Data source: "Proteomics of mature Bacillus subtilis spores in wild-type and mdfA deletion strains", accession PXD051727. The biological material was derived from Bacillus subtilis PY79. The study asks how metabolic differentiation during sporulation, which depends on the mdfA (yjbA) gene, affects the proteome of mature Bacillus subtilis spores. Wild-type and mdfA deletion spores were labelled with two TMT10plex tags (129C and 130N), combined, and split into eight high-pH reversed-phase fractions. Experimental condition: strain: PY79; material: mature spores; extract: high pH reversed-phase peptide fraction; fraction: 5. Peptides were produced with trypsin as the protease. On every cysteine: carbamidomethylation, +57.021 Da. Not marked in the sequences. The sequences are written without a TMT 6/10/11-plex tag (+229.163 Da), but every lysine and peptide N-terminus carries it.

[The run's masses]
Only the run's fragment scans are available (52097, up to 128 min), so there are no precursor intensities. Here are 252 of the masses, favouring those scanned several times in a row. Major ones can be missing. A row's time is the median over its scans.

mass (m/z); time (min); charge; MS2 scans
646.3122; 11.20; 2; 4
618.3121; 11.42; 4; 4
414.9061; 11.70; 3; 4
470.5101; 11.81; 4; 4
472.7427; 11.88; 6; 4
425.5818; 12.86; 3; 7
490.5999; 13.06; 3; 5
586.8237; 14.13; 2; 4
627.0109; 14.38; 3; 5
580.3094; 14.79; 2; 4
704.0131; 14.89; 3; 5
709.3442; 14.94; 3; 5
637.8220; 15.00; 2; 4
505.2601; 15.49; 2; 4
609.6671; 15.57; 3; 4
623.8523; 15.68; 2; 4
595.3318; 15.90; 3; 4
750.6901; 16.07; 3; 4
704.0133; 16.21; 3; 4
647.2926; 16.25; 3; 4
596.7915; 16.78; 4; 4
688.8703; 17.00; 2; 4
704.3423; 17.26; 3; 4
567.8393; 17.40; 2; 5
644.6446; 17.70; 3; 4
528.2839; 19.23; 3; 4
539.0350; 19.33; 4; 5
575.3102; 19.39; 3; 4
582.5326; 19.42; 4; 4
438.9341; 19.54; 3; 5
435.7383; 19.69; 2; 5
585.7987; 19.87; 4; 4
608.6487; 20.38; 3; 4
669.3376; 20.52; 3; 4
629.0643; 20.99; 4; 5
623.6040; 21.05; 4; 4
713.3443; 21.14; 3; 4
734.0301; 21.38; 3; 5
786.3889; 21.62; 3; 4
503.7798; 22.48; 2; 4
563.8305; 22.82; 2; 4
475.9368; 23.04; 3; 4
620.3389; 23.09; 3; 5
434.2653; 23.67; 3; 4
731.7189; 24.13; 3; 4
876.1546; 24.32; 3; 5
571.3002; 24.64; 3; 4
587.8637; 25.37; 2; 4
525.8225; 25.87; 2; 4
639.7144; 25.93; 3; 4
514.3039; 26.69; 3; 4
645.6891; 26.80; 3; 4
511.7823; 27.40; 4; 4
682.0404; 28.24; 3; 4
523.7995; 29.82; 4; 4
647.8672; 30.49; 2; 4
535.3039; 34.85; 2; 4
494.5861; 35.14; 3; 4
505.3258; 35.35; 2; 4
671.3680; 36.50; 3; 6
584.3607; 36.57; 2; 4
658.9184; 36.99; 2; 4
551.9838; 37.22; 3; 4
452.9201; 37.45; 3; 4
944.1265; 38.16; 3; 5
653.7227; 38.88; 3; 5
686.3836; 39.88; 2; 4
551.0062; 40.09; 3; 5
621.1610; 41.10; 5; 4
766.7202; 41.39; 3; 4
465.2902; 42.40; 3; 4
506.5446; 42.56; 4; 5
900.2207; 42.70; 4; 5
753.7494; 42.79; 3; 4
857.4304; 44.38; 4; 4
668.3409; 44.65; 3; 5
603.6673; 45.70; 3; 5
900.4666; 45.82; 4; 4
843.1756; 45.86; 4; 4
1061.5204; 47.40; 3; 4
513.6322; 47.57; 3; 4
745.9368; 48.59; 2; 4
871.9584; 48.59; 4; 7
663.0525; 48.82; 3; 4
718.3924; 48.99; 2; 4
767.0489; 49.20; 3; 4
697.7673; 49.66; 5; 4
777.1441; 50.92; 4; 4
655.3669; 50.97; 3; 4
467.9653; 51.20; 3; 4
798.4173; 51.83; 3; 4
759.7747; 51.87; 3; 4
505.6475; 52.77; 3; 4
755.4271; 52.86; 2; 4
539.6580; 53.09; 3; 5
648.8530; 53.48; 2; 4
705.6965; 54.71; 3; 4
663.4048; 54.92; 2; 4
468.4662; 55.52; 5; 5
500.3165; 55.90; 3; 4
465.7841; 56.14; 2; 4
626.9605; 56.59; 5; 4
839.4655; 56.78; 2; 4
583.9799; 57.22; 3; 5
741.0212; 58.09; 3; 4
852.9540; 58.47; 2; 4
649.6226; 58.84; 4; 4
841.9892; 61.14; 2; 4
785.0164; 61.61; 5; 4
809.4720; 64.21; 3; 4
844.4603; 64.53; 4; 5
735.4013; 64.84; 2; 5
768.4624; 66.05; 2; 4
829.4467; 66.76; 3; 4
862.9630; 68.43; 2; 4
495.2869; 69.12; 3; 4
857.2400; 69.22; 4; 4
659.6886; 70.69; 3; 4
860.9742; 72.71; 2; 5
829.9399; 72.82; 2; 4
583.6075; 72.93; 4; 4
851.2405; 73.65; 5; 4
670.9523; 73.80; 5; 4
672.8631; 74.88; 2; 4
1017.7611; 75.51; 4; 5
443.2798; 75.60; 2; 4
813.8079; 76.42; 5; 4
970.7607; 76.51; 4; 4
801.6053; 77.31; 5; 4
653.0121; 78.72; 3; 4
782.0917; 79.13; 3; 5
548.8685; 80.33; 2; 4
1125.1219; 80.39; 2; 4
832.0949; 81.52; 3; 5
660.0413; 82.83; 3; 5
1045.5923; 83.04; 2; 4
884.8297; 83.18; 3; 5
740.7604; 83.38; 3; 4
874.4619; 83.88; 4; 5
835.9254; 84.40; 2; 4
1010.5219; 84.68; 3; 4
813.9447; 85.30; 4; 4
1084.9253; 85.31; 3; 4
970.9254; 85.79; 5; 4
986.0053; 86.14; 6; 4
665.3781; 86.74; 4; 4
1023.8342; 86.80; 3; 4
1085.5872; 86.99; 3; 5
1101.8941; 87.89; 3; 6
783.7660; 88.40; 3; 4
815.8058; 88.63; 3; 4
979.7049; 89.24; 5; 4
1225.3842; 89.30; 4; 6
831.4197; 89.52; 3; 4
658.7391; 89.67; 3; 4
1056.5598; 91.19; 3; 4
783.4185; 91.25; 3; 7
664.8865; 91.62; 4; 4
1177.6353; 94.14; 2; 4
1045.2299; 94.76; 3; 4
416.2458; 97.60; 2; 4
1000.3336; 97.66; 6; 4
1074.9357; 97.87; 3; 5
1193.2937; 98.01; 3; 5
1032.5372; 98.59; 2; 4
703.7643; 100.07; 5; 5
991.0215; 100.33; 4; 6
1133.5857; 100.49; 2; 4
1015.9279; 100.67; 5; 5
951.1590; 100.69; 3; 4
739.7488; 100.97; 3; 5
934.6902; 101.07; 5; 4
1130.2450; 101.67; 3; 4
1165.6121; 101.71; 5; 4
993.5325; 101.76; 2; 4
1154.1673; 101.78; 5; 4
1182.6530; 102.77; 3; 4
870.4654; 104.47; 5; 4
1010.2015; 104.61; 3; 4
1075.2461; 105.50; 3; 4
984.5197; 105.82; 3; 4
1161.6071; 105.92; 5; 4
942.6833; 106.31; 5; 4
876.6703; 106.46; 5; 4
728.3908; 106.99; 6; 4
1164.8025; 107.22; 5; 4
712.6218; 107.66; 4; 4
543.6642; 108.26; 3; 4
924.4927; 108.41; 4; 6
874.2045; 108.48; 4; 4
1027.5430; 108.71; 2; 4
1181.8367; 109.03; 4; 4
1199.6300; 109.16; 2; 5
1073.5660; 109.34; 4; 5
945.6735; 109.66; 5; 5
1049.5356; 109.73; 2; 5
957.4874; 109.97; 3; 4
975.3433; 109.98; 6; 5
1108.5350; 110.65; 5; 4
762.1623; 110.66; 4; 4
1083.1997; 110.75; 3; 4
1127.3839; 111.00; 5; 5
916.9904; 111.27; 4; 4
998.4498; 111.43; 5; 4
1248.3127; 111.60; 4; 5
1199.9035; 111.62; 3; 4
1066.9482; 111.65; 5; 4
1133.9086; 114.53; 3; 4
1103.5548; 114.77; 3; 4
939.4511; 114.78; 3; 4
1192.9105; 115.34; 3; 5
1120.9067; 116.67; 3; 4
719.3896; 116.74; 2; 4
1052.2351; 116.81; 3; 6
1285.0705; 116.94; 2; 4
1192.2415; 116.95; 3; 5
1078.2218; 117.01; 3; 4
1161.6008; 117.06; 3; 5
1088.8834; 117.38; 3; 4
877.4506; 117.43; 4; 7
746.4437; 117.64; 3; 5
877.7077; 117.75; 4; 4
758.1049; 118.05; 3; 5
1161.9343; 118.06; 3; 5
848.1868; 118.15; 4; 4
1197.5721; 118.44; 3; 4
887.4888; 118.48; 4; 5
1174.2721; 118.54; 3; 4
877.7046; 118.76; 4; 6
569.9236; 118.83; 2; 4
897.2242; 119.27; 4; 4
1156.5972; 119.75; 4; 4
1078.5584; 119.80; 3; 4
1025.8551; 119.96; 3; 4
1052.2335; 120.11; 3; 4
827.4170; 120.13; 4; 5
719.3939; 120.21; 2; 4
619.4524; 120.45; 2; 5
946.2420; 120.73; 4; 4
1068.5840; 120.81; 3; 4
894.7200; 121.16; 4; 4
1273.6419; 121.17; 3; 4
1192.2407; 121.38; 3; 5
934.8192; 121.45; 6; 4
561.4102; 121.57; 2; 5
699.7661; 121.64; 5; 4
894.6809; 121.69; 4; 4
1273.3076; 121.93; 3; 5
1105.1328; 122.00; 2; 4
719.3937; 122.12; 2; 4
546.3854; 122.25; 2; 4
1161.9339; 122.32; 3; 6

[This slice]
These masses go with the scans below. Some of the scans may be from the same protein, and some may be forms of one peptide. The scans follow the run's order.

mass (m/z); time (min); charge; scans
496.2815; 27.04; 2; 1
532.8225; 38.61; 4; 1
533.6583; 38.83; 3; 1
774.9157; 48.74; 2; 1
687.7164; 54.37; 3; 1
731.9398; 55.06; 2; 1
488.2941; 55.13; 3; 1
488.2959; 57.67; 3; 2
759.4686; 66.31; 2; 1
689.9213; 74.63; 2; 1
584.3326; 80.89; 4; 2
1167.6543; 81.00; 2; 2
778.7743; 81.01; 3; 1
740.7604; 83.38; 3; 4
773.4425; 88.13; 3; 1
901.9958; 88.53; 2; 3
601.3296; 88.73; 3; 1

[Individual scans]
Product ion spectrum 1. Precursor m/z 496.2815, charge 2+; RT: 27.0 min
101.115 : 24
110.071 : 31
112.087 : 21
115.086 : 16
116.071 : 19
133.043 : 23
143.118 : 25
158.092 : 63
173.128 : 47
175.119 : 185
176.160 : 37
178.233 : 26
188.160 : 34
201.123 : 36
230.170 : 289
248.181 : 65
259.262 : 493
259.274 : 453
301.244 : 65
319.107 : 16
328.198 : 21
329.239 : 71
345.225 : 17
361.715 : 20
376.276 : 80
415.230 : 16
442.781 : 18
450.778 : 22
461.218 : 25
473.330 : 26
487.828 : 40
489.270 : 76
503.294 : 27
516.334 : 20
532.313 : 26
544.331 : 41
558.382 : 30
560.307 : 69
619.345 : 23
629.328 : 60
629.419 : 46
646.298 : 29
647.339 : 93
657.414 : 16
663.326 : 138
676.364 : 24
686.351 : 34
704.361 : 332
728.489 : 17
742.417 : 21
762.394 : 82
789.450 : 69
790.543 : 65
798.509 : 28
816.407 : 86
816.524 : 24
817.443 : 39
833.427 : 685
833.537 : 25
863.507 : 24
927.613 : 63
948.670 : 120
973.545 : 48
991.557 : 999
Interpreted peaks: 175.12: y1 | 345.23: y3 | 503.29: y5 | 663.33: y6 | 329.24: b1 | 489.27: b2 | 560.31: b3 | 647.34: b4 | 704.36: b5 | 817.44: b6 | 158.09: y1-NH3 | 328.20: y3-NH3 | 415.23: y4-NH3 | 646.30: y6-NH3 | 629.33: b4-H2O | 686.35: b5-H2O | 301.24: a1 | 532.31: a3 | 619.35: a4 | 676.36: a5 | 789.45: a6 | 991.56: p | 319.11: int(CAS) | 112.09: imm R-NH3 | 133.04: imm C(cam) | 230.17: intact tag
Candidate sequences:
- VCASGLR, probability 99%
Source protein: Acetyl-CoA acetyltransferase (mmgA, P45855)

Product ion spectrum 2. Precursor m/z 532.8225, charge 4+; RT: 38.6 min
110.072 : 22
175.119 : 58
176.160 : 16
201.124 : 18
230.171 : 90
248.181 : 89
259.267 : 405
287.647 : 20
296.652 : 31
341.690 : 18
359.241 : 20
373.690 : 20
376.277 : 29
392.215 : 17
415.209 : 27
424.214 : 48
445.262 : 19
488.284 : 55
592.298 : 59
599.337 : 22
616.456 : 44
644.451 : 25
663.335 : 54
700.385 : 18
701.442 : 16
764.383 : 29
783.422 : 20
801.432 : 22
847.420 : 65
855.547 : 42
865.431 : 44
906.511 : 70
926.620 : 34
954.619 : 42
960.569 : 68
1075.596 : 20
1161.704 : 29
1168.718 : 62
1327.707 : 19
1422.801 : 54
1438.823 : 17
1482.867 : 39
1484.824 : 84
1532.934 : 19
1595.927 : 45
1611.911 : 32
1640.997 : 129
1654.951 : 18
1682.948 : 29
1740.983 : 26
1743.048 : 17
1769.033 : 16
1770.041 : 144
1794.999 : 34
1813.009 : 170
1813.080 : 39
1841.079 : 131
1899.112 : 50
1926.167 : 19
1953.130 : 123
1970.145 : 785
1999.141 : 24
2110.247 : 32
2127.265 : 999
Interpreted peaks: 175.12: y1 | 359.24: y3 | 488.28: y4 | 960.57: y6 | 1075.60: y7 | 1484.82: y11 | 644.45: b2 | 855.55: b4 | 954.62: b5 | 1168.72: b7 | 1641.00: b9 | 1770.04: b10 | 1841.08: b11 | 616.46: a2 | 926.62: a5 | 1813.08: a11 | 230.17: intact tag
Candidate sequences:
- GKPNVVDKDEAIR, probability 99%
Source protein: Acetyl-CoA acetyltransferase (mmgA, P45855)

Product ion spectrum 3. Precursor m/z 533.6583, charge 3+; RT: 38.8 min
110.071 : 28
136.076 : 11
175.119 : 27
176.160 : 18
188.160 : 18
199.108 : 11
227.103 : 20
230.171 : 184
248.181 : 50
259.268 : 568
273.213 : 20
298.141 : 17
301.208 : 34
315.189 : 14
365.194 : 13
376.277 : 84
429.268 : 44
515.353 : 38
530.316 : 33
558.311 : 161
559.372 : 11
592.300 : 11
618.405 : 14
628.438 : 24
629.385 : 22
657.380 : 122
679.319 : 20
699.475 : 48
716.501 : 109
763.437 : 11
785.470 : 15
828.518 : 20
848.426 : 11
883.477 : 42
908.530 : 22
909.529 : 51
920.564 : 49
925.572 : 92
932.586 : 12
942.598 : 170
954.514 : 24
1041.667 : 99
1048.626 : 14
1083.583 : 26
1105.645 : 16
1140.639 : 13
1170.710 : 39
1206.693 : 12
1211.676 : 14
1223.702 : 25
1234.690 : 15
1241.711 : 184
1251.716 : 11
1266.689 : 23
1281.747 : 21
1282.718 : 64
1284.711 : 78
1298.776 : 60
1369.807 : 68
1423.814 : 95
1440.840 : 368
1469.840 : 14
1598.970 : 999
Interpreted peaks: 376.28: y1 | 716.50: y4 | 942.60: y6 | 1041.67: y7 | 1170.71: y8 | 1298.78: y9 | 301.21: b1 | 429.27: b2 | 558.31: b3 | 657.38: b4 | 883.48: b6 | 954.51: b7 | 1223.70: b9 | 515.35: y2-NH3 | 628.44: y3-NH3 | 699.48: y4-NH3 | 828.52: y5-NH3 | 925.57: y6-NH3 | 1281.75: y9-NH3 | 273.21: a1 | 530.32: a3 | 629.39: a4 | 1598.97: p | 298.14: int(PEA) | 230.17: intact tag
Candidate sequences:
- AQEVPEAIRK, probability 99%
Source protein: Small ribosomal subunit protein uS5 (rpsE, P21467)

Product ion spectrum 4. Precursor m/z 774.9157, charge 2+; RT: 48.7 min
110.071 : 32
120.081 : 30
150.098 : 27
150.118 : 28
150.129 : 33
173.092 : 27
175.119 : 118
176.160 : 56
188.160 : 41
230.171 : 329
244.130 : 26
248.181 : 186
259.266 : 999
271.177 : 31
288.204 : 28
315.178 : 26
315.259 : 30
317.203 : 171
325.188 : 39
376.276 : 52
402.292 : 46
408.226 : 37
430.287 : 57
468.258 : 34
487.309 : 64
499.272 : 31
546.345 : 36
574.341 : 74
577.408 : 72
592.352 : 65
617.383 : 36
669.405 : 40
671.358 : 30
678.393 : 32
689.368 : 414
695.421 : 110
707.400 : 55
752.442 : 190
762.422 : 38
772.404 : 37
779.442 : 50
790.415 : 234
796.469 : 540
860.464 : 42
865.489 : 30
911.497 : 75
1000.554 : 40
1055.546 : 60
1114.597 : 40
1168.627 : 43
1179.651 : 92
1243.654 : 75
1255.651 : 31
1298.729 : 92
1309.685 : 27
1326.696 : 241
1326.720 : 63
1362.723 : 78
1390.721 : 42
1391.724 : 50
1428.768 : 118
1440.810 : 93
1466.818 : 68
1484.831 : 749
Interpreted peaks: 175.12: y1 | 288.20: y2 | 860.46: y7 | 317.20: b1 | 430.29: b2 | 487.31: b3 | 574.34: b4 | 689.37: b5 | 790.42: b6 | 1000.55: b8 | 1114.60: b9 | 271.18: y2-NH3 | 695.42: y6-CH4SO | 796.47: y7-CH4SO | 911.50: y8-CH4SO | 1055.55: y10-CH4SO | 1168.63: y11-CH4SO | 671.36: b5-H2O | 772.40: b6-H2O | 402.29: a2 | 546.35: a4 | 762.42: a6 | 325.19: int(PIN) | 230.17: intact tag
Candidate sequences:
- SLGSN[Deamidated]TPINM[Oxidation]IR, probability 99%
Source protein: Small ribosomal subunit protein uS5 (rpsE, P21467)

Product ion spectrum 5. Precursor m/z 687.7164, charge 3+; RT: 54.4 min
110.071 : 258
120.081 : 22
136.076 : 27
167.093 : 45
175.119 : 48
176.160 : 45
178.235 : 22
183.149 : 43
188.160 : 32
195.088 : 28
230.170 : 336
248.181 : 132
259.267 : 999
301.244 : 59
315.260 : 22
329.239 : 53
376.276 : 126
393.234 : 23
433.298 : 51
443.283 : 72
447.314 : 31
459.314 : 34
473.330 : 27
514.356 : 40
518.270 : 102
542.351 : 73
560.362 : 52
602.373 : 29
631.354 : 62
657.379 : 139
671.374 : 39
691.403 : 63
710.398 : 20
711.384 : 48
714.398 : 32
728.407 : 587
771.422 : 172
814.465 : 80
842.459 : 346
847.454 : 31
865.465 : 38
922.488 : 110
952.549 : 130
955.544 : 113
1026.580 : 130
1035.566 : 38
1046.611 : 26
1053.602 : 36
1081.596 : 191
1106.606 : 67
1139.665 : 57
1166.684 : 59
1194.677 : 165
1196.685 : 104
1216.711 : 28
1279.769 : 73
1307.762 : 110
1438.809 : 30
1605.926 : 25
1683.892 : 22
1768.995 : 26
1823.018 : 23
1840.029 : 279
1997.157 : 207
Interpreted peaks: 175.12: y1 | 518.27: y6 | 631.35: y7 | 728.41: y8 | 865.47: y9 | 922.49: y10 | 1035.57: y11 | 1106.61: y12 | 329.24: b1 | 443.28: b2 | 542.35: b3 | 657.38: b4 | 714.40: b5 | 771.42: b6 | 842.46: b7 | 955.54: b8 | 1026.58: b9 | 1139.67: b10 | 1196.69: b11 | 710.40: y8-H2O | 711.38: y8-NH3 | 847.45: y9-H2O | 301.24: a1 | 514.36: a3 | 814.47: a7 | 167.09: int(GH-CO) | 195.09: int(GH) | 110.07: imm H | 230.17: intact tag
Candidate sequences:
- VNVN[Deamidated]GGAIALGHPIGASGAR, probability 99%
Source protein: Acetyl-CoA acetyltransferase (mmgA, P45855)

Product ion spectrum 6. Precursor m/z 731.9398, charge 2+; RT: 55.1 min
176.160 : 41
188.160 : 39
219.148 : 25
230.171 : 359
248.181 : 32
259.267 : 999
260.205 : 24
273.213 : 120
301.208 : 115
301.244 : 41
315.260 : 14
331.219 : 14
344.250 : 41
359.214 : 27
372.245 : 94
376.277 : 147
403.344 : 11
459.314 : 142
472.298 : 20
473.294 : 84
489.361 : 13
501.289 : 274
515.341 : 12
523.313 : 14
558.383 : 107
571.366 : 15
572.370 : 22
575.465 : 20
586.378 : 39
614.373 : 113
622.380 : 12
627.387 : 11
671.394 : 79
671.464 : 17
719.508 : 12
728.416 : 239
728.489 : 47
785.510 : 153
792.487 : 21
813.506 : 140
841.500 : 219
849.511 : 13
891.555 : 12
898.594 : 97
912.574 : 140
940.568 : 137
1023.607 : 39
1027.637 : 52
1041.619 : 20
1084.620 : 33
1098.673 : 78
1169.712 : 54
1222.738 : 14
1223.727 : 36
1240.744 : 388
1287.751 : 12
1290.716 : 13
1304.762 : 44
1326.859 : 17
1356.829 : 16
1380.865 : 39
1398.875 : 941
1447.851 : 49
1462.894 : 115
Interpreted peaks: 376.28: y1 | 523.31: y2 | 622.38: y3 | 792.49: y5 | 849.51: y6 | 301.21: b1 | 372.25: b2 | 501.29: b3 | 614.37: b4 | 671.39: b5 | 728.42: b6 | 841.50: b7 | 940.57: b8 | 459.31: y2-CH4SO | 558.38: y3-CH4SO | 671.46: y4-CH4SO | 728.49: y5-CH4SO | 785.51: y6-CH4SO | 898.59: y7-CH4SO | 1027.64: y8-CH4SO | 1098.67: y9-CH4SO | 1023.61: b9-CH4SO | 273.21: a1 | 344.25: a2 | 473.29: a3 | 586.38: a4 | 813.51: a7 | 912.57: a8 | 230.17: intact tag
Candidate sequences:
- AAELGGIVM[Oxidation]K, probability 99%
Source protein: Acetyl-CoA acetyltransferase (mmgA, P45855)

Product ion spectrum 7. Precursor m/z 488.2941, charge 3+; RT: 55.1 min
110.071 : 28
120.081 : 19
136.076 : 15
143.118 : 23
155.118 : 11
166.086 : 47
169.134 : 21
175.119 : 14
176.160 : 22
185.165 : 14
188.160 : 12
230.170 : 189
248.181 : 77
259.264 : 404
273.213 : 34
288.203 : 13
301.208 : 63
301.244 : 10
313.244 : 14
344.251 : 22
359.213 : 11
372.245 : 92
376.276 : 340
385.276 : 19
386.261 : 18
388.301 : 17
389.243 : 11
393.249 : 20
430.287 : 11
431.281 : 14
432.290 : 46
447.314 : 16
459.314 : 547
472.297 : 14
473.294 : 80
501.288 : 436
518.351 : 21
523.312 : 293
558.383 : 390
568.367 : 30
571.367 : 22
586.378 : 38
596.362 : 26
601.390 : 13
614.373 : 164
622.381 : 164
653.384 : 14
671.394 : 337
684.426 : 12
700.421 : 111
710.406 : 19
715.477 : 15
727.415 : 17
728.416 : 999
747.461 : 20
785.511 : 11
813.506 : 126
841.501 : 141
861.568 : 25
Same neutral mass as scan 6, in a different charge state and at about the same time. The peaks in common include scan 6's b3, b4, b5, b6, b7, y1, y2 and y3.
Interpreted peaks: 376.28: y1 | 523.31: y2 | 622.38: y3 | 301.21: b1 | 372.25: b2 | 501.29: b3 | 614.37: b4 | 671.39: b5 | 728.42: b6 | 841.50: b7 | 459.31: y2-CH4SO | 558.38: y3-CH4SO | 785.51: y6-CH4SO | 596.36: b4-H2O | 653.38: b5-H2O | 710.41: b6-H2O | 273.21: a1 | 344.25: a2 | 473.29: a3 | 586.38: a4 | 700.42: a6 | 813.51: a7 | 230.17: intact tag
Candidate sequences:
- AAELGGIVM[Oxidation]K, probability 99%
Source protein: Acetyl-CoA acetyltransferase (mmgA, P45855)

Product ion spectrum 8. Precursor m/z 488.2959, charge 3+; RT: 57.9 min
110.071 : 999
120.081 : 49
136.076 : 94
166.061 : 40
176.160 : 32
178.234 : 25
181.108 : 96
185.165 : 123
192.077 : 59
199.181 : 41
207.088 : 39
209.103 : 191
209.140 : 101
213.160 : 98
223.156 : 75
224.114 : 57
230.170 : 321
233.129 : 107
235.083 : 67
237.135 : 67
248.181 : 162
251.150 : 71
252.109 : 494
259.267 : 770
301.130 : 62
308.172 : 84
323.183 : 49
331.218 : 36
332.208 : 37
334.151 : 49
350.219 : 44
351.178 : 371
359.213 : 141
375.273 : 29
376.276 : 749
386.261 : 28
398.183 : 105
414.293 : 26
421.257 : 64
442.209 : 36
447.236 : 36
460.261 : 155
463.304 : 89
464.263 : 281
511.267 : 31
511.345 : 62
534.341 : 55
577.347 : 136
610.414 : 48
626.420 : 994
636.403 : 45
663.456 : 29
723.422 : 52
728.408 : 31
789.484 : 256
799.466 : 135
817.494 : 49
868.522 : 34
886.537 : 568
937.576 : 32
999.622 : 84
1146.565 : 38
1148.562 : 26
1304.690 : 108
Interpreted peaks: 376.28: y1 | 728.41: b6 | 230.17: intact tag
Candidate sequences:
- AAELGGIVM[Oxidation]K, probability 45%
Source protein: Acetyl-CoA acetyltransferase (mmgA, P45855), if the peptide is right

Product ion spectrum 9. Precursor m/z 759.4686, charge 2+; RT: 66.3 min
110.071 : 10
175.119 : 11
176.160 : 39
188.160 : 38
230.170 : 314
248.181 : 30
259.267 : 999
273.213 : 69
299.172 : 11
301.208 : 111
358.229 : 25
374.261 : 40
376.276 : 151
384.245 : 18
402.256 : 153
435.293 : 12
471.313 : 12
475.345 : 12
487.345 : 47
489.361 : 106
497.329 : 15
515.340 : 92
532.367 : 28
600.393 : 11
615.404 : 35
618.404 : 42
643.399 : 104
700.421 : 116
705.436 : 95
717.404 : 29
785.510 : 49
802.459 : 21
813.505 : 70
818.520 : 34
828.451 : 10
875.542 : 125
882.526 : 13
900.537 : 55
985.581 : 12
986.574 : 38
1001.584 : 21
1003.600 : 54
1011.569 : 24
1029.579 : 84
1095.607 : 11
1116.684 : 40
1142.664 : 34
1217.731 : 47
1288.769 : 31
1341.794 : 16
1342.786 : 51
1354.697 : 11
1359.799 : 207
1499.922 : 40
Interpreted peaks: 376.28: y1 | 489.36: y2 | 618.40: y3 | 705.44: y4 | 818.52: y5 | 875.54: y6 | 1003.60: y7 | 1116.68: y8 | 1217.73: y9 | 301.21: b1 | 402.26: b2 | 515.34: b3 | 643.40: b4 | 700.42: b5 | 813.51: b6 | 900.54: b7 | 1029.58: b8 | 1142.66: b9 | 600.39: y3-H2O | 985.58: y7-H2O | 986.57: y7-NH3 | 384.25: b2-H2O | 497.33: b3-H2O | 882.53: b7-H2O | 1011.57: b8-H2O | 273.21: a1 | 374.26: a2 | 487.35: a3 | 615.40: a4 | 785.51: a6 | 1001.58: a8 | 299.17: int(LQG) | 230.17: intact tag
Candidate sequences:
- ATLQGLSELK, probability 99%
Source protein: Small ribosomal subunit protein uS5 (rpsE, P21467)

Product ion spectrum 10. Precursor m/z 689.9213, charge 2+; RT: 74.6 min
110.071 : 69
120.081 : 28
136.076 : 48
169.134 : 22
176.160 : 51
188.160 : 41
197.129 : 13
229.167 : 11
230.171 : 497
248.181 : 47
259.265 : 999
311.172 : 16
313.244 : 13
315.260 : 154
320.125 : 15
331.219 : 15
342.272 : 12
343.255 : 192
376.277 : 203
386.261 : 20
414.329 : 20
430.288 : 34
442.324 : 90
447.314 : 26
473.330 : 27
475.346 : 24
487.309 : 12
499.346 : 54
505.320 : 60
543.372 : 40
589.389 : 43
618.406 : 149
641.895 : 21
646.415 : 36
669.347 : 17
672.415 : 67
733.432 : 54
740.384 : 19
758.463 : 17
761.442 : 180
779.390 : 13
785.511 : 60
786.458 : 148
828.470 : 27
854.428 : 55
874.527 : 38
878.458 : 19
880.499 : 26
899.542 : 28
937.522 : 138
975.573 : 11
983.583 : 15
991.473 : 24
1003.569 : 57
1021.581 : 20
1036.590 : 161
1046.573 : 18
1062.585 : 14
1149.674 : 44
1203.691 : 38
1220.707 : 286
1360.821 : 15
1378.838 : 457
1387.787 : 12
Interpreted peaks: 376.28: y1 | 505.32: y2 | 618.41: y3 | 733.43: y4 | 880.50: y5 | 937.52: y6 | 1036.59: y7 | 343.26: b1 | 442.32: b2 | 499.35: b3 | 646.42: b4 | 761.44: b5 | 874.53: b6 | 1003.57: b7 | 487.31: y2-H2O | 315.26: a1 | 414.33: a2 | 975.57: a7 | 1378.84: p | 320.13: int(GFD) | 120.08: imm F | 230.17: intact tag
Candidate sequences:
- IVGFDLEK, probability 99%
Source protein: Acetyl-CoA acetyltransferase (mmgA, P45855)

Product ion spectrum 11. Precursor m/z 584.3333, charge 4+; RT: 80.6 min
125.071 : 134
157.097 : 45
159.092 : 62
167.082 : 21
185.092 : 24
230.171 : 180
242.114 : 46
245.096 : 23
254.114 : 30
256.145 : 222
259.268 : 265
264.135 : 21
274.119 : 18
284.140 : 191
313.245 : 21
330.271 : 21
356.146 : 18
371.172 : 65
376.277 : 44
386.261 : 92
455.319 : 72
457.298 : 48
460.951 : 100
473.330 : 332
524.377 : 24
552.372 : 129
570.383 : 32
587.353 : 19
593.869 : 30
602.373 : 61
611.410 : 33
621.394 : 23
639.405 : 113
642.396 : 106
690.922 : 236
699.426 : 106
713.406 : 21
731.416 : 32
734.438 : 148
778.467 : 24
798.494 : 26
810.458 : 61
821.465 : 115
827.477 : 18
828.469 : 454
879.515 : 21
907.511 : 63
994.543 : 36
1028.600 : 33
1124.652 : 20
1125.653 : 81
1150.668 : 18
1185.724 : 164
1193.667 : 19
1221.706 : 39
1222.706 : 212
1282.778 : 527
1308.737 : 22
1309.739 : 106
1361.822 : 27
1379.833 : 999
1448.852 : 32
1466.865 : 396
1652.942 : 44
Interpreted peaks: 587.35: y5 | 821.47: y7 | 1193.67: y11 | 457.30: b2 | 570.38: b3 | 699.43: b4 | 798.49: b5 | 552.37: b3-H2O | 230.17: intact tag
Candidate sequences:
- NLIEVPM[Oxidation]VGTTIPHEIIGR, probability 90%
Source protein: Small ribosomal subunit protein uS5 (rpsE, P21467)

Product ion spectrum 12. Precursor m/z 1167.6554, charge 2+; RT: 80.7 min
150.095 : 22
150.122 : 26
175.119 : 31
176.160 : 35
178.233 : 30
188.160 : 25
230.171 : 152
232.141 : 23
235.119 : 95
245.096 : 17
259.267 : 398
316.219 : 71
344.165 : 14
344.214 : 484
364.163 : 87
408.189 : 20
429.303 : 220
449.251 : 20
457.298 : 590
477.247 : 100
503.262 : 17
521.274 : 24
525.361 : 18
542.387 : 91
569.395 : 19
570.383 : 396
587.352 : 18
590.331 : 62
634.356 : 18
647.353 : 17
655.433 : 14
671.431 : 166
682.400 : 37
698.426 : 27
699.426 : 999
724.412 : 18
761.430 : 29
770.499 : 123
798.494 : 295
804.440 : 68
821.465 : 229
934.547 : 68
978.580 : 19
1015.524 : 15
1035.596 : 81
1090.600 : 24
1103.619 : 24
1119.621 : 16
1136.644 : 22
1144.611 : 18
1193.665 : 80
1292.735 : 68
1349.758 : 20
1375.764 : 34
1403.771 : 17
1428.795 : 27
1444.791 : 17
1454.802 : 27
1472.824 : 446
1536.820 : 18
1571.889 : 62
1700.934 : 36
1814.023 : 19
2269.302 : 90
Same neutral mass as scan 11, in a different charge state and at about the same time. The peaks in common include scan 11's b2, b3, b4, b5, y5, y7 and y11.
Interpreted peaks: 175.12: y1 | 232.14: y2 | 587.35: y5 | 724.41: y6 | 821.47: y7 | 934.55: y8 | 1035.60: y9 | 1136.64: y10 | 1193.67: y11 | 1292.74: y12 | 1536.82: y14 | 344.21: b1 | 457.30: b2 | 570.38: b3 | 699.43: b4 | 798.49: b5 | 804.44: y7-NH3 | 1119.62: y10-NH3 | 1375.76: y13-CH4SO | 1472.82: y14-CH4SO | 1571.89: y15-CH4SO | 1700.93: y16-CH4SO | 1814.02: y17-CH4SO | 682.40: b4-NH3 | 978.58: b7-CH4SO | 316.22: a1 | 429.30: a2 | 542.39: a3 | 671.43: a4 | 770.50: a5 | 235.12: int(PH) | 245.10: int(PM[Oxidation]) | 344.17: int(VPM[Oxidation]) | 364.16: int(PHE) | 449.25: int(TIPH) | 477.25: int(IPHE) | 590.33: int(PHEII) | 647.35: int(PHEIIG) | 230.17: intact tag
Candidate sequences:
- NLIEVPM[Oxidation]VGTTIPHEIIGR, probability 99%
Source protein: Small ribosomal subunit protein uS5 (rpsE, P21467)

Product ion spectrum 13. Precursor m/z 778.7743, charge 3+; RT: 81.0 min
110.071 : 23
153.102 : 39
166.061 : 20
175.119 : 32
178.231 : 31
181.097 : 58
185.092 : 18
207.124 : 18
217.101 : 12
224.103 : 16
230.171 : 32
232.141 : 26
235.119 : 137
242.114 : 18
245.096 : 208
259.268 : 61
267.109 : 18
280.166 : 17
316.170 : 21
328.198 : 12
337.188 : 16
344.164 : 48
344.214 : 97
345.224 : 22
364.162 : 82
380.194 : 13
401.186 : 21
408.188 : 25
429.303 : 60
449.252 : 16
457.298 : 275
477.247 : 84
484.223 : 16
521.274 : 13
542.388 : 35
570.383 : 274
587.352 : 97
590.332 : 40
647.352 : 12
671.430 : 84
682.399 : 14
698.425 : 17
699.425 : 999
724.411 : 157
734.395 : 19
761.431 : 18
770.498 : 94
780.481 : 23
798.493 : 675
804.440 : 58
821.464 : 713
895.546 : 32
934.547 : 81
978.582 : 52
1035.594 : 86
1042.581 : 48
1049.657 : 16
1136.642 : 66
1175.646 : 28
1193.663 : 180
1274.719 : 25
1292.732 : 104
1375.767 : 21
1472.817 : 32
The same neutral mass as scan 11, at another charge and at about the same time. The peaks in common include that scan's b2, b3, b4, b5, y5, y7 and y11.
Interpreted peaks: 175.12: y1 | 232.14: y2 | 345.22: y3 | 587.35: y5 | 724.41: y6 | 821.46: y7 | 934.55: y8 | 1035.59: y9 | 1136.64: y10 | 1193.66: y11 | 1292.73: y12 | 344.21: b1 | 457.30: b2 | 570.38: b3 | 699.43: b4 | 798.49: b5 | 895.55: b6 | 1042.58: b7 | 328.20: y3-NH3 | 804.44: y7-NH3 | 1175.65: y11-H2O | 1274.72: y12-H2O | 1375.77: y13-CH4SO | 1472.82: y14-CH4SO | 682.40: b4-NH3 | 780.48: b5-H2O | 978.58: b7-CH4SO | 429.30: a2 | 542.39: a3 | 671.43: a4 | 770.50: a5 | 207.12: int(PH-CO) | 217.10: int(PM[Oxidation]-CO) | 235.12: int(PH) | 245.10: int(PM[Oxidation]) | 267.11: int(HE) | 344.16: int(VPM[Oxidation]) | 364.16: int(PHE) | 380.19: int(HEI) | 401.19: int(PM[Oxidation]VG) | 449.25: int(TIPH) | 477.25: int(IPHE) | 590.33: int(PHEII) | 647.35: int(PHEIIG) | 110.07: imm H | 230.17: intact tag
Candidate sequences:
- NLIEVPM[Oxidation]VGTTIPHEIIGR, probability 99%
Source protein: Small ribosomal subunit protein uS5 (rpsE, P21467)

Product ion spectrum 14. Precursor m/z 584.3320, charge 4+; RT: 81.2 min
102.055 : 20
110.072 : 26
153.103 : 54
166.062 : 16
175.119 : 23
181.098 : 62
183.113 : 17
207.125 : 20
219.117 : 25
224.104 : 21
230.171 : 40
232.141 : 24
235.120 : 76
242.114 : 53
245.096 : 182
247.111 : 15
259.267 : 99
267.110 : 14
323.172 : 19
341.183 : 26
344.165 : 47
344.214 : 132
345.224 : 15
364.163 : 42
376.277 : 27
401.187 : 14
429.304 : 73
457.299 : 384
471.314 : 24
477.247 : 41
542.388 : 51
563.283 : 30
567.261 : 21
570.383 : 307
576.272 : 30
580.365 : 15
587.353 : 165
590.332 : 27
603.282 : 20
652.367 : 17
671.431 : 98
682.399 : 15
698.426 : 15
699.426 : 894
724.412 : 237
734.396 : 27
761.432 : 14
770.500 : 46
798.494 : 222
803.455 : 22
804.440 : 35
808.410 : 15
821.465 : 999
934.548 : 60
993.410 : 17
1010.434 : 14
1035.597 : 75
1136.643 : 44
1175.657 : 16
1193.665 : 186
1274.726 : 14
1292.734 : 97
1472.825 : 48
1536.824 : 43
Same neutral mass as scan 13, at another charge and at about the same time. Recurring here: scan 13's y5, y6, y7, y8, y9, y10, y11 and y12.
Interpreted peaks: 175.12: y1 | 232.14: y2 | 345.22: y3 | 587.35: y5 | 724.41: y6 | 821.47: y7 | 934.55: y8 | 1035.60: y9 | 1136.64: y10 | 1193.67: y11 | 1292.73: y12 | 1536.82: y14 | 344.21: b1 | 457.30: b2 | 570.38: b3 | 699.43: b4 | 798.49: b5 | 803.46: y7-H2O | 804.44: y7-NH3 | 1175.66: y11-H2O | 1274.73: y12-H2O | 1472.83: y14-CH4SO | 682.40: b4-NH3 | 429.30: a2 | 542.39: a3 | 671.43: a4 | 770.50: a5 | 207.13: int(PH-CO) | 219.12: int(M[Oxidation]V-CO) | 235.12: int(PH) | 245.10: int(PM[Oxidation]) | 247.11: int(M[Oxidation]V) | 267.11: int(HE) | 344.17: int(VPM[Oxidation]) | 364.16: int(PHE) | 401.19: int(PM[Oxidation]VG) | 477.25: int(IPHE) | 590.33: int(PHEII) | 603.28: int(PM[Oxidation]VGTT) | 102.06: imm E | 110.07: imm H | 230.17: intact tag
Candidate sequences:
- NLIEVPM[Oxidation]VGTTIPHEIIGR, probability 99%
Source protein: Small ribosomal subunit protein uS5 (rpsE, P21467)

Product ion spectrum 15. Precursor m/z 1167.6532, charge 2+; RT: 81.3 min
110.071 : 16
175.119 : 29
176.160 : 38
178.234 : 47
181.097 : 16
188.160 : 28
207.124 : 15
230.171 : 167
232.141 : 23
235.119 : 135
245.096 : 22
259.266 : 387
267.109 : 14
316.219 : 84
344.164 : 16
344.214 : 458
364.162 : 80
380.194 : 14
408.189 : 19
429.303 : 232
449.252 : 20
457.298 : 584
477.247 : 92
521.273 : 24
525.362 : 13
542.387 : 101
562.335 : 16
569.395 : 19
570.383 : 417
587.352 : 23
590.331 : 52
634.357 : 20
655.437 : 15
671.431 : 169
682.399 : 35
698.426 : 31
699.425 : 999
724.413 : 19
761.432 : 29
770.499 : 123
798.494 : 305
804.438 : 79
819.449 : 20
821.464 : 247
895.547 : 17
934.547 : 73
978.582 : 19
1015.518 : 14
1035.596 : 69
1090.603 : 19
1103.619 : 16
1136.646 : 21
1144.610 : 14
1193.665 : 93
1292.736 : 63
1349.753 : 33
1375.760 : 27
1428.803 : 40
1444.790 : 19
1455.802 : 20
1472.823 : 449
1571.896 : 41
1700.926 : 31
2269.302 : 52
Same precursor as scan 12. The peaks in common include that scan's y5, y6, y7, y8, y9, y10, y11 and y12.
Interpreted peaks: 175.12: y1 | 232.14: y2 | 587.35: y5 | 724.41: y6 | 821.46: y7 | 934.55: y8 | 1035.60: y9 | 1136.65: y10 | 1193.67: y11 | 1292.74: y12 | 344.21: b1 | 457.30: b2 | 570.38: b3 | 699.43: b4 | 798.49: b5 | 895.55: b6 | 804.44: y7-NH3 | 1472.82: y14-CH4SO | 1571.90: y15-CH4SO | 1700.93: y16-CH4SO | 682.40: b4-NH3 | 978.58: b7-CH4SO | 316.22: a1 | 429.30: a2 | 542.39: a3 | 671.43: a4 | 770.50: a5 | 207.12: int(PH-CO) | 235.12: int(PH) | 245.10: int(PM[Oxidation]) | 267.11: int(HE) | 344.16: int(VPM[Oxidation]) | 364.16: int(PHE) | 380.19: int(HEI) | 449.25: int(TIPH) | 477.25: int(IPHE) | 590.33: int(PHEII) | 110.07: imm H | 230.17: intact tag
Candidate sequences:
- NLIEVPM[Oxidation]VGTTIPHEIIGR, probability 99%
Source protein: Small ribosomal subunit protein uS5 (rpsE, P21467)

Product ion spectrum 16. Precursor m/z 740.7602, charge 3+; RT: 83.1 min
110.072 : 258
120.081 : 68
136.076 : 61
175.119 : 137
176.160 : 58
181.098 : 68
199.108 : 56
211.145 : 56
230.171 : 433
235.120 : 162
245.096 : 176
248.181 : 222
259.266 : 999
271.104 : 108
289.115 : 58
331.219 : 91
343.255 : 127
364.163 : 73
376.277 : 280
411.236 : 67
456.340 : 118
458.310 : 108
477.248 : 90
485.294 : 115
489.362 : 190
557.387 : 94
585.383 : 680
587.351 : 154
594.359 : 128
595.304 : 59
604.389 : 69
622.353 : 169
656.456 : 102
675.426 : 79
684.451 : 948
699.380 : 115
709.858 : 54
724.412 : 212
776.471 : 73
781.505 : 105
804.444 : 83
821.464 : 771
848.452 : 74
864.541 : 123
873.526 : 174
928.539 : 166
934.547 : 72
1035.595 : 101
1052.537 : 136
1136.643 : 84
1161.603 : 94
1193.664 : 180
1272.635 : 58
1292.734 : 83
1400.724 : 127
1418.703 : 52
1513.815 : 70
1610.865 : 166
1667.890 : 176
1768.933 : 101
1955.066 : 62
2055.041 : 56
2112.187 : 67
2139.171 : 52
Relative to scan 15, this peptide measures about 114.03 Da lighter. Shared peaks include that scan's y5, y6, y7, y8, y9, y10, y11 and y12. Moved by the same mass: scan 15's b3 to 456.34 (b2 here), b4 to 585.38 (b3 here), b5 to 684.45 (b4 here), b6 to 781.51 (b5 here).
Interpreted peaks: 175.12: y1 | 458.31: y4 | 587.35: y5 | 724.41: y6 | 821.46: y7 | 411.24: y7^2+ | 934.55: y8 | 1035.60: y9 | 1136.64: y10 | 1193.66: y11 | 1292.73: y12 | 343.26: b1 | 456.34: b2 | 585.38: b3 | 684.45: b4 | 781.51: b5 | 928.54: b6 | 804.44: y7-NH3 | 864.54: b6-CH4SO | 557.39: a3 | 656.46: a4 | 211.15: int(IP) | 235.12: int(PH) | 245.10: int(PM[Oxidation]) | 364.16: int(PHE) | 477.25: int(IPHE) | 110.07: imm H | 230.17: intact tag
Candidate sequences:
- LIEVPM[Oxidation]VGTTIPHEIIGR, probability 99%
Source protein: Small ribosomal subunit protein uS5 (rpsE, P21467)

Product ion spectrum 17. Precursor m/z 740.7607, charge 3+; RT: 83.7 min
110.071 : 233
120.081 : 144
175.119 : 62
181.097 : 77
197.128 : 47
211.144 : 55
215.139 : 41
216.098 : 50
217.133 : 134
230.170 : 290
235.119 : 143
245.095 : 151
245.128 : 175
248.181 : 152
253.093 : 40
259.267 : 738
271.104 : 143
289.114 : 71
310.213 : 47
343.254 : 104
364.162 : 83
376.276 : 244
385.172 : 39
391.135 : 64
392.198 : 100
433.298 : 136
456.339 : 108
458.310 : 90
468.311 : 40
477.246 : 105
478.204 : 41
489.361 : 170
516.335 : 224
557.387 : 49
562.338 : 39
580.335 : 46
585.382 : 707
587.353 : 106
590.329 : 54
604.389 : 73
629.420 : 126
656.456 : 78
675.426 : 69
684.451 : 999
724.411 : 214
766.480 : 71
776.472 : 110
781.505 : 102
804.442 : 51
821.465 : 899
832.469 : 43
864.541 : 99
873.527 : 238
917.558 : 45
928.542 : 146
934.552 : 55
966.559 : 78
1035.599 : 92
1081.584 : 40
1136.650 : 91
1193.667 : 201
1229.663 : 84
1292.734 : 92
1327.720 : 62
Same precursor as scan 16. Shared peaks include scan 16's y5, y6, y7, y8, y9, y10, y11 and y12.
Interpreted peaks: 175.12: y1 | 458.31: y4 | 587.35: y5 | 724.41: y6 | 821.47: y7 | 934.55: y8 | 1035.60: y9 | 1136.65: y10 | 1193.67: y11 | 1292.73: y12 | 343.25: b1 | 456.34: b2 | 585.38: b3 | 684.45: b4 | 781.51: b5 | 928.54: b6 | 804.44: y7-NH3 | 864.54: b6-CH4SO | 557.39: a3 | 656.46: a4 | 197.13: int(VP) | 211.14: int(IP) | 215.14: int(TI) | 235.12: int(PH) | 245.10: int(PM[Oxidation]) | 364.16: int(PHE) | 477.25: int(IPHE) | 590.33: int(PHEII) | 110.07: imm H | 230.17: intact tag
Candidate sequences:
- LIEVPM[Oxidation]VGTTIPHEIIGR, probability 99%
Source protein: Small ribosomal subunit protein uS5 (rpsE, P21467)

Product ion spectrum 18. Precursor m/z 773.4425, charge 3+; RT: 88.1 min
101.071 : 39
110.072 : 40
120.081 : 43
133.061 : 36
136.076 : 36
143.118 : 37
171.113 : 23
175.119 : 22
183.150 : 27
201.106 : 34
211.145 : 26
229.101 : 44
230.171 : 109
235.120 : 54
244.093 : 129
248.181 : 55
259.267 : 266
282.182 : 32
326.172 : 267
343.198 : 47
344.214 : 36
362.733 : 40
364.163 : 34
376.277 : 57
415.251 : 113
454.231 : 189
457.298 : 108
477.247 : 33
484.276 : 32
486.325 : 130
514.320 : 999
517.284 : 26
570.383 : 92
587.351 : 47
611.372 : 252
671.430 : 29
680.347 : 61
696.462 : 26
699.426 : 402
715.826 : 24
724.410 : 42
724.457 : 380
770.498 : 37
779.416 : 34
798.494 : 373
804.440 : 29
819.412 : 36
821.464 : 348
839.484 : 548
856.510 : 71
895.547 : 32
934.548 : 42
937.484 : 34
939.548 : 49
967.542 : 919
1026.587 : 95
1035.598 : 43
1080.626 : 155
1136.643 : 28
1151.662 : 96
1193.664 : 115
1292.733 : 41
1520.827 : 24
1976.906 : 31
Against scan 15, the neutral mass is about 15.99 Da lighter. Recurring here: scan 15's y5, y6, y7, y8, y9, y10, y11 and y12.
Interpreted peaks: 175.12: y1 | 587.35: y5 | 724.41: y6 | 821.46: y7 | 934.55: y8 | 1035.60: y9 | 1136.64: y10 | 1193.66: y11 | 1292.73: y12 | 1520.83: y14 | 344.21: b1 | 457.30: b2 | 570.38: b3 | 699.43: b4 | 798.49: b5 | 895.55: b6 | 1026.59: b7 | 804.44: y7-NH3 | 671.43: a4 | 770.50: a5 | 326.17: int(EVP) | 364.16: int(PHE) | 477.25: int(IPHE) | 110.07: imm H | 230.17: intact tag
Candidate sequences:
- NLIEVPMVGTTIPHEIIGR, probability 99%
Source protein: Small ribosomal subunit protein uS5 (rpsE, P21467)

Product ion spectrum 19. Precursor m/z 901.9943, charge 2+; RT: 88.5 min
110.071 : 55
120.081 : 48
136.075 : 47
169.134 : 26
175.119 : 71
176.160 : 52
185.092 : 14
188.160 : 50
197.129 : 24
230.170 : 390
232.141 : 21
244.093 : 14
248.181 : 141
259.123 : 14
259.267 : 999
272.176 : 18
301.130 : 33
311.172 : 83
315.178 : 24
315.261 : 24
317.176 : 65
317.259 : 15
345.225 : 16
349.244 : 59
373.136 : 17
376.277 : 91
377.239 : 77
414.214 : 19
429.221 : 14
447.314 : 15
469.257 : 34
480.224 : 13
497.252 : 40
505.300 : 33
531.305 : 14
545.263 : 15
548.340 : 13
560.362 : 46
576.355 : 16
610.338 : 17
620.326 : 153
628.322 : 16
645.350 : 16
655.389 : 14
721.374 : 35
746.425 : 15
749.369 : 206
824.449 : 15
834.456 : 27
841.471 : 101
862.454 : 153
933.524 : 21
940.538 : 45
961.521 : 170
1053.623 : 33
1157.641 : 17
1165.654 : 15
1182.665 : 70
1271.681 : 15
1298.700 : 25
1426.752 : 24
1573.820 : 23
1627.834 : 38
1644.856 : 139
Interpreted peaks: 175.12: y1 | 232.14: y2 | 345.23: y3 | 531.31: y4 | 645.35: y5 | 841.47: y7 | 940.54: y8 | 1053.62: y9 | 1182.67: y10 | 377.24: b1 | 505.30: b2 | 620.33: b3 | 749.37: b4 | 862.45: b5 | 961.52: b6 | 1157.64: b8 | 1271.68: b9 | 628.32: y5-NH3 | 824.45: y7-NH3 | 349.24: a1 | 721.37: a4 | 834.46: a5 | 933.52: a6 | 311.17: int(PVN) | 373.14: int(QDE) | 414.21: int(NWI) | 497.25: int(PVNW) | 610.34: int(PVNWI) | 120.08: imm F | 230.17: intact tag
Candidate sequences:
- FQDEIVPVNWIGR isolated at M+1, probability 99%
Source protein: Acetyl-CoA acetyltransferase (mmgA, P45855)

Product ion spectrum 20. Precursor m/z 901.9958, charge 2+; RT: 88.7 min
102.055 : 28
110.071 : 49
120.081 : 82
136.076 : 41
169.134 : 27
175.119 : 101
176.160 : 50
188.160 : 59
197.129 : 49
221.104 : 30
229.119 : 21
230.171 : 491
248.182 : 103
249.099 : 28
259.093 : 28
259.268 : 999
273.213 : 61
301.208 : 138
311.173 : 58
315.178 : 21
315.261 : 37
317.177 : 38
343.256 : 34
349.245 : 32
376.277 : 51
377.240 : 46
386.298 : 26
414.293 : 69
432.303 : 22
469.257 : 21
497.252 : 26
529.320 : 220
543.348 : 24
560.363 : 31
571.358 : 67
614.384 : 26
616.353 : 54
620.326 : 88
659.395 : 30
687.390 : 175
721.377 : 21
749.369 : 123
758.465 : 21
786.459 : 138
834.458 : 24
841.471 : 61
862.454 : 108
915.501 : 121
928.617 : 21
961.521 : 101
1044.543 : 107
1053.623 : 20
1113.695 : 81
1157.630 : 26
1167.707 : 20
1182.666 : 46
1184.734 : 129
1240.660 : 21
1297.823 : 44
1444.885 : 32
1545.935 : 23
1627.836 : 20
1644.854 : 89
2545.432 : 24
Interpreted peaks: 175.12: y1 | 841.47: y7 | 1053.62: y9 | 1182.67: y10 | 377.24: b1 | 620.33: b3 | 749.37: b4 | 862.45: b5 | 961.52: b6 | 349.25: a1 | 721.38: a4 | 834.46: a5 | 102.06: imm E | 120.08: imm F | 230.17: intact tag
Candidate sequences:
- FQDEIVPVNWIGR isolated at M+1, probability 99%
Source protein: Acetyl-CoA acetyltransferase (mmgA, P45855)

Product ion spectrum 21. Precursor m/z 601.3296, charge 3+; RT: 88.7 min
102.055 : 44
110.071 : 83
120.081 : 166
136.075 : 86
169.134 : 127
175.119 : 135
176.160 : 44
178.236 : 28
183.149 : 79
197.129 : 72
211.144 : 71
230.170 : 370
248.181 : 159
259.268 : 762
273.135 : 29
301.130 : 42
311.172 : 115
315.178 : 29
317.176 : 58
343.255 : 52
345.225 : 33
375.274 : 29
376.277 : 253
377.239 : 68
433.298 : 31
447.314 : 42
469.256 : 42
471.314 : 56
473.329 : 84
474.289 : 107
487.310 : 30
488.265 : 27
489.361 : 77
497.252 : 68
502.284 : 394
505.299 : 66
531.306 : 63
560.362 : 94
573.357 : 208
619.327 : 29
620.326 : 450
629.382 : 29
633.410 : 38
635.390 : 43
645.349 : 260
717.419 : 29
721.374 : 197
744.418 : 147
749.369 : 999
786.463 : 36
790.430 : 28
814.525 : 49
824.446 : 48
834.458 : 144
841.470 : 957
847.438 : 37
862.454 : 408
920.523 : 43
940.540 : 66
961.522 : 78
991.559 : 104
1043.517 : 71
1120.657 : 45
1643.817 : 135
Interpreted peaks: 175.12: y1 | 345.23: y3 | 531.31: y4 | 645.35: y5 | 744.42: y6 | 841.47: y7 | 940.54: y8 | 377.24: b1 | 505.30: b2 | 620.33: b3 | 749.37: b4 | 862.45: b5 | 961.52: b6 | 824.45: y7-NH3 | 721.37: a4 | 834.46: a5 | 169.13: int(VP-CO) | 197.13: int(VP) | 273.14: int(NW-CO) | 301.13: int(NW) | 311.17: int(PVN) | 497.25: int(PVNW) | 102.06: imm E | 120.08: imm F | 230.17: intact tag
Candidate sequences:
- FQDEIVPVNWIGR, probability 99%
Source protein: Acetyl-CoA acetyltransferase (mmgA, P45855)

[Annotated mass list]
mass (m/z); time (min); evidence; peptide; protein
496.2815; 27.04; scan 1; VCASGLR; mmgA
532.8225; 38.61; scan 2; GKPNVVDKDEAIR; mmgA
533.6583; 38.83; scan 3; AQEVPEAIRK; rpsE
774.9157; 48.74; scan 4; SLGSN[Deamidated]TPINM[Oxidation]IR; rpsE
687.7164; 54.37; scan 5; VNVN[Deamidated]GGAIALGHPIGASGAR; mmgA
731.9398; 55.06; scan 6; AAELGGIVM[Oxidation]K; mmgA
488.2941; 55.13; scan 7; AAELGGIVM[Oxidation]K; mmgA
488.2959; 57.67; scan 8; AAELGGIVM[Oxidation]K (only a guess); mmgA, if the peptide is right
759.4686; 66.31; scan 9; ATLQGLSELK; rpsE
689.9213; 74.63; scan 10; IVGFDLEK; mmgA
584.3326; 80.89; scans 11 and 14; NLIEVPM[Oxidation]VGTTIPHEIIGR; rpsE
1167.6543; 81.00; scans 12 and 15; NLIEVPM[Oxidation]VGTTIPHEIIGR; rpsE
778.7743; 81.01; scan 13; NLIEVPM[Oxidation]VGTTIPHEIIGR; rpsE
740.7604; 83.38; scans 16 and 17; LIEVPM[Oxidation]VGTTIPHEIIGR; rpsE
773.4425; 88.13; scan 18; NLIEVPMVGTTIPHEIIGR; rpsE
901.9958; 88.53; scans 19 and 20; FQDEIVPVNWIGR isolated at M+1; mmgA
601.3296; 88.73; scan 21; FQDEIVPVNWIGR; mmgA

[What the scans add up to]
- Scans 1, 2, 5, 6, 7, 10, 19, 20 and 21: 6 peptides of Acetyl-CoA acetyltransferase (mmgA, P45855). These scans cover residues 26-35, 87-93, 195-207, 209-221 and 330-357 of its 393 residues. Scan 8 may belong here too.
- Scans 3, 4, 9, 11, 12, 13, 14, 15, 16, 17 and 18: 5 peptides of Small ribosomal subunit protein uS5 (rpsE, P21467). These scans cover residues 53-62, 70-88 and 127-148 of its 166 residues.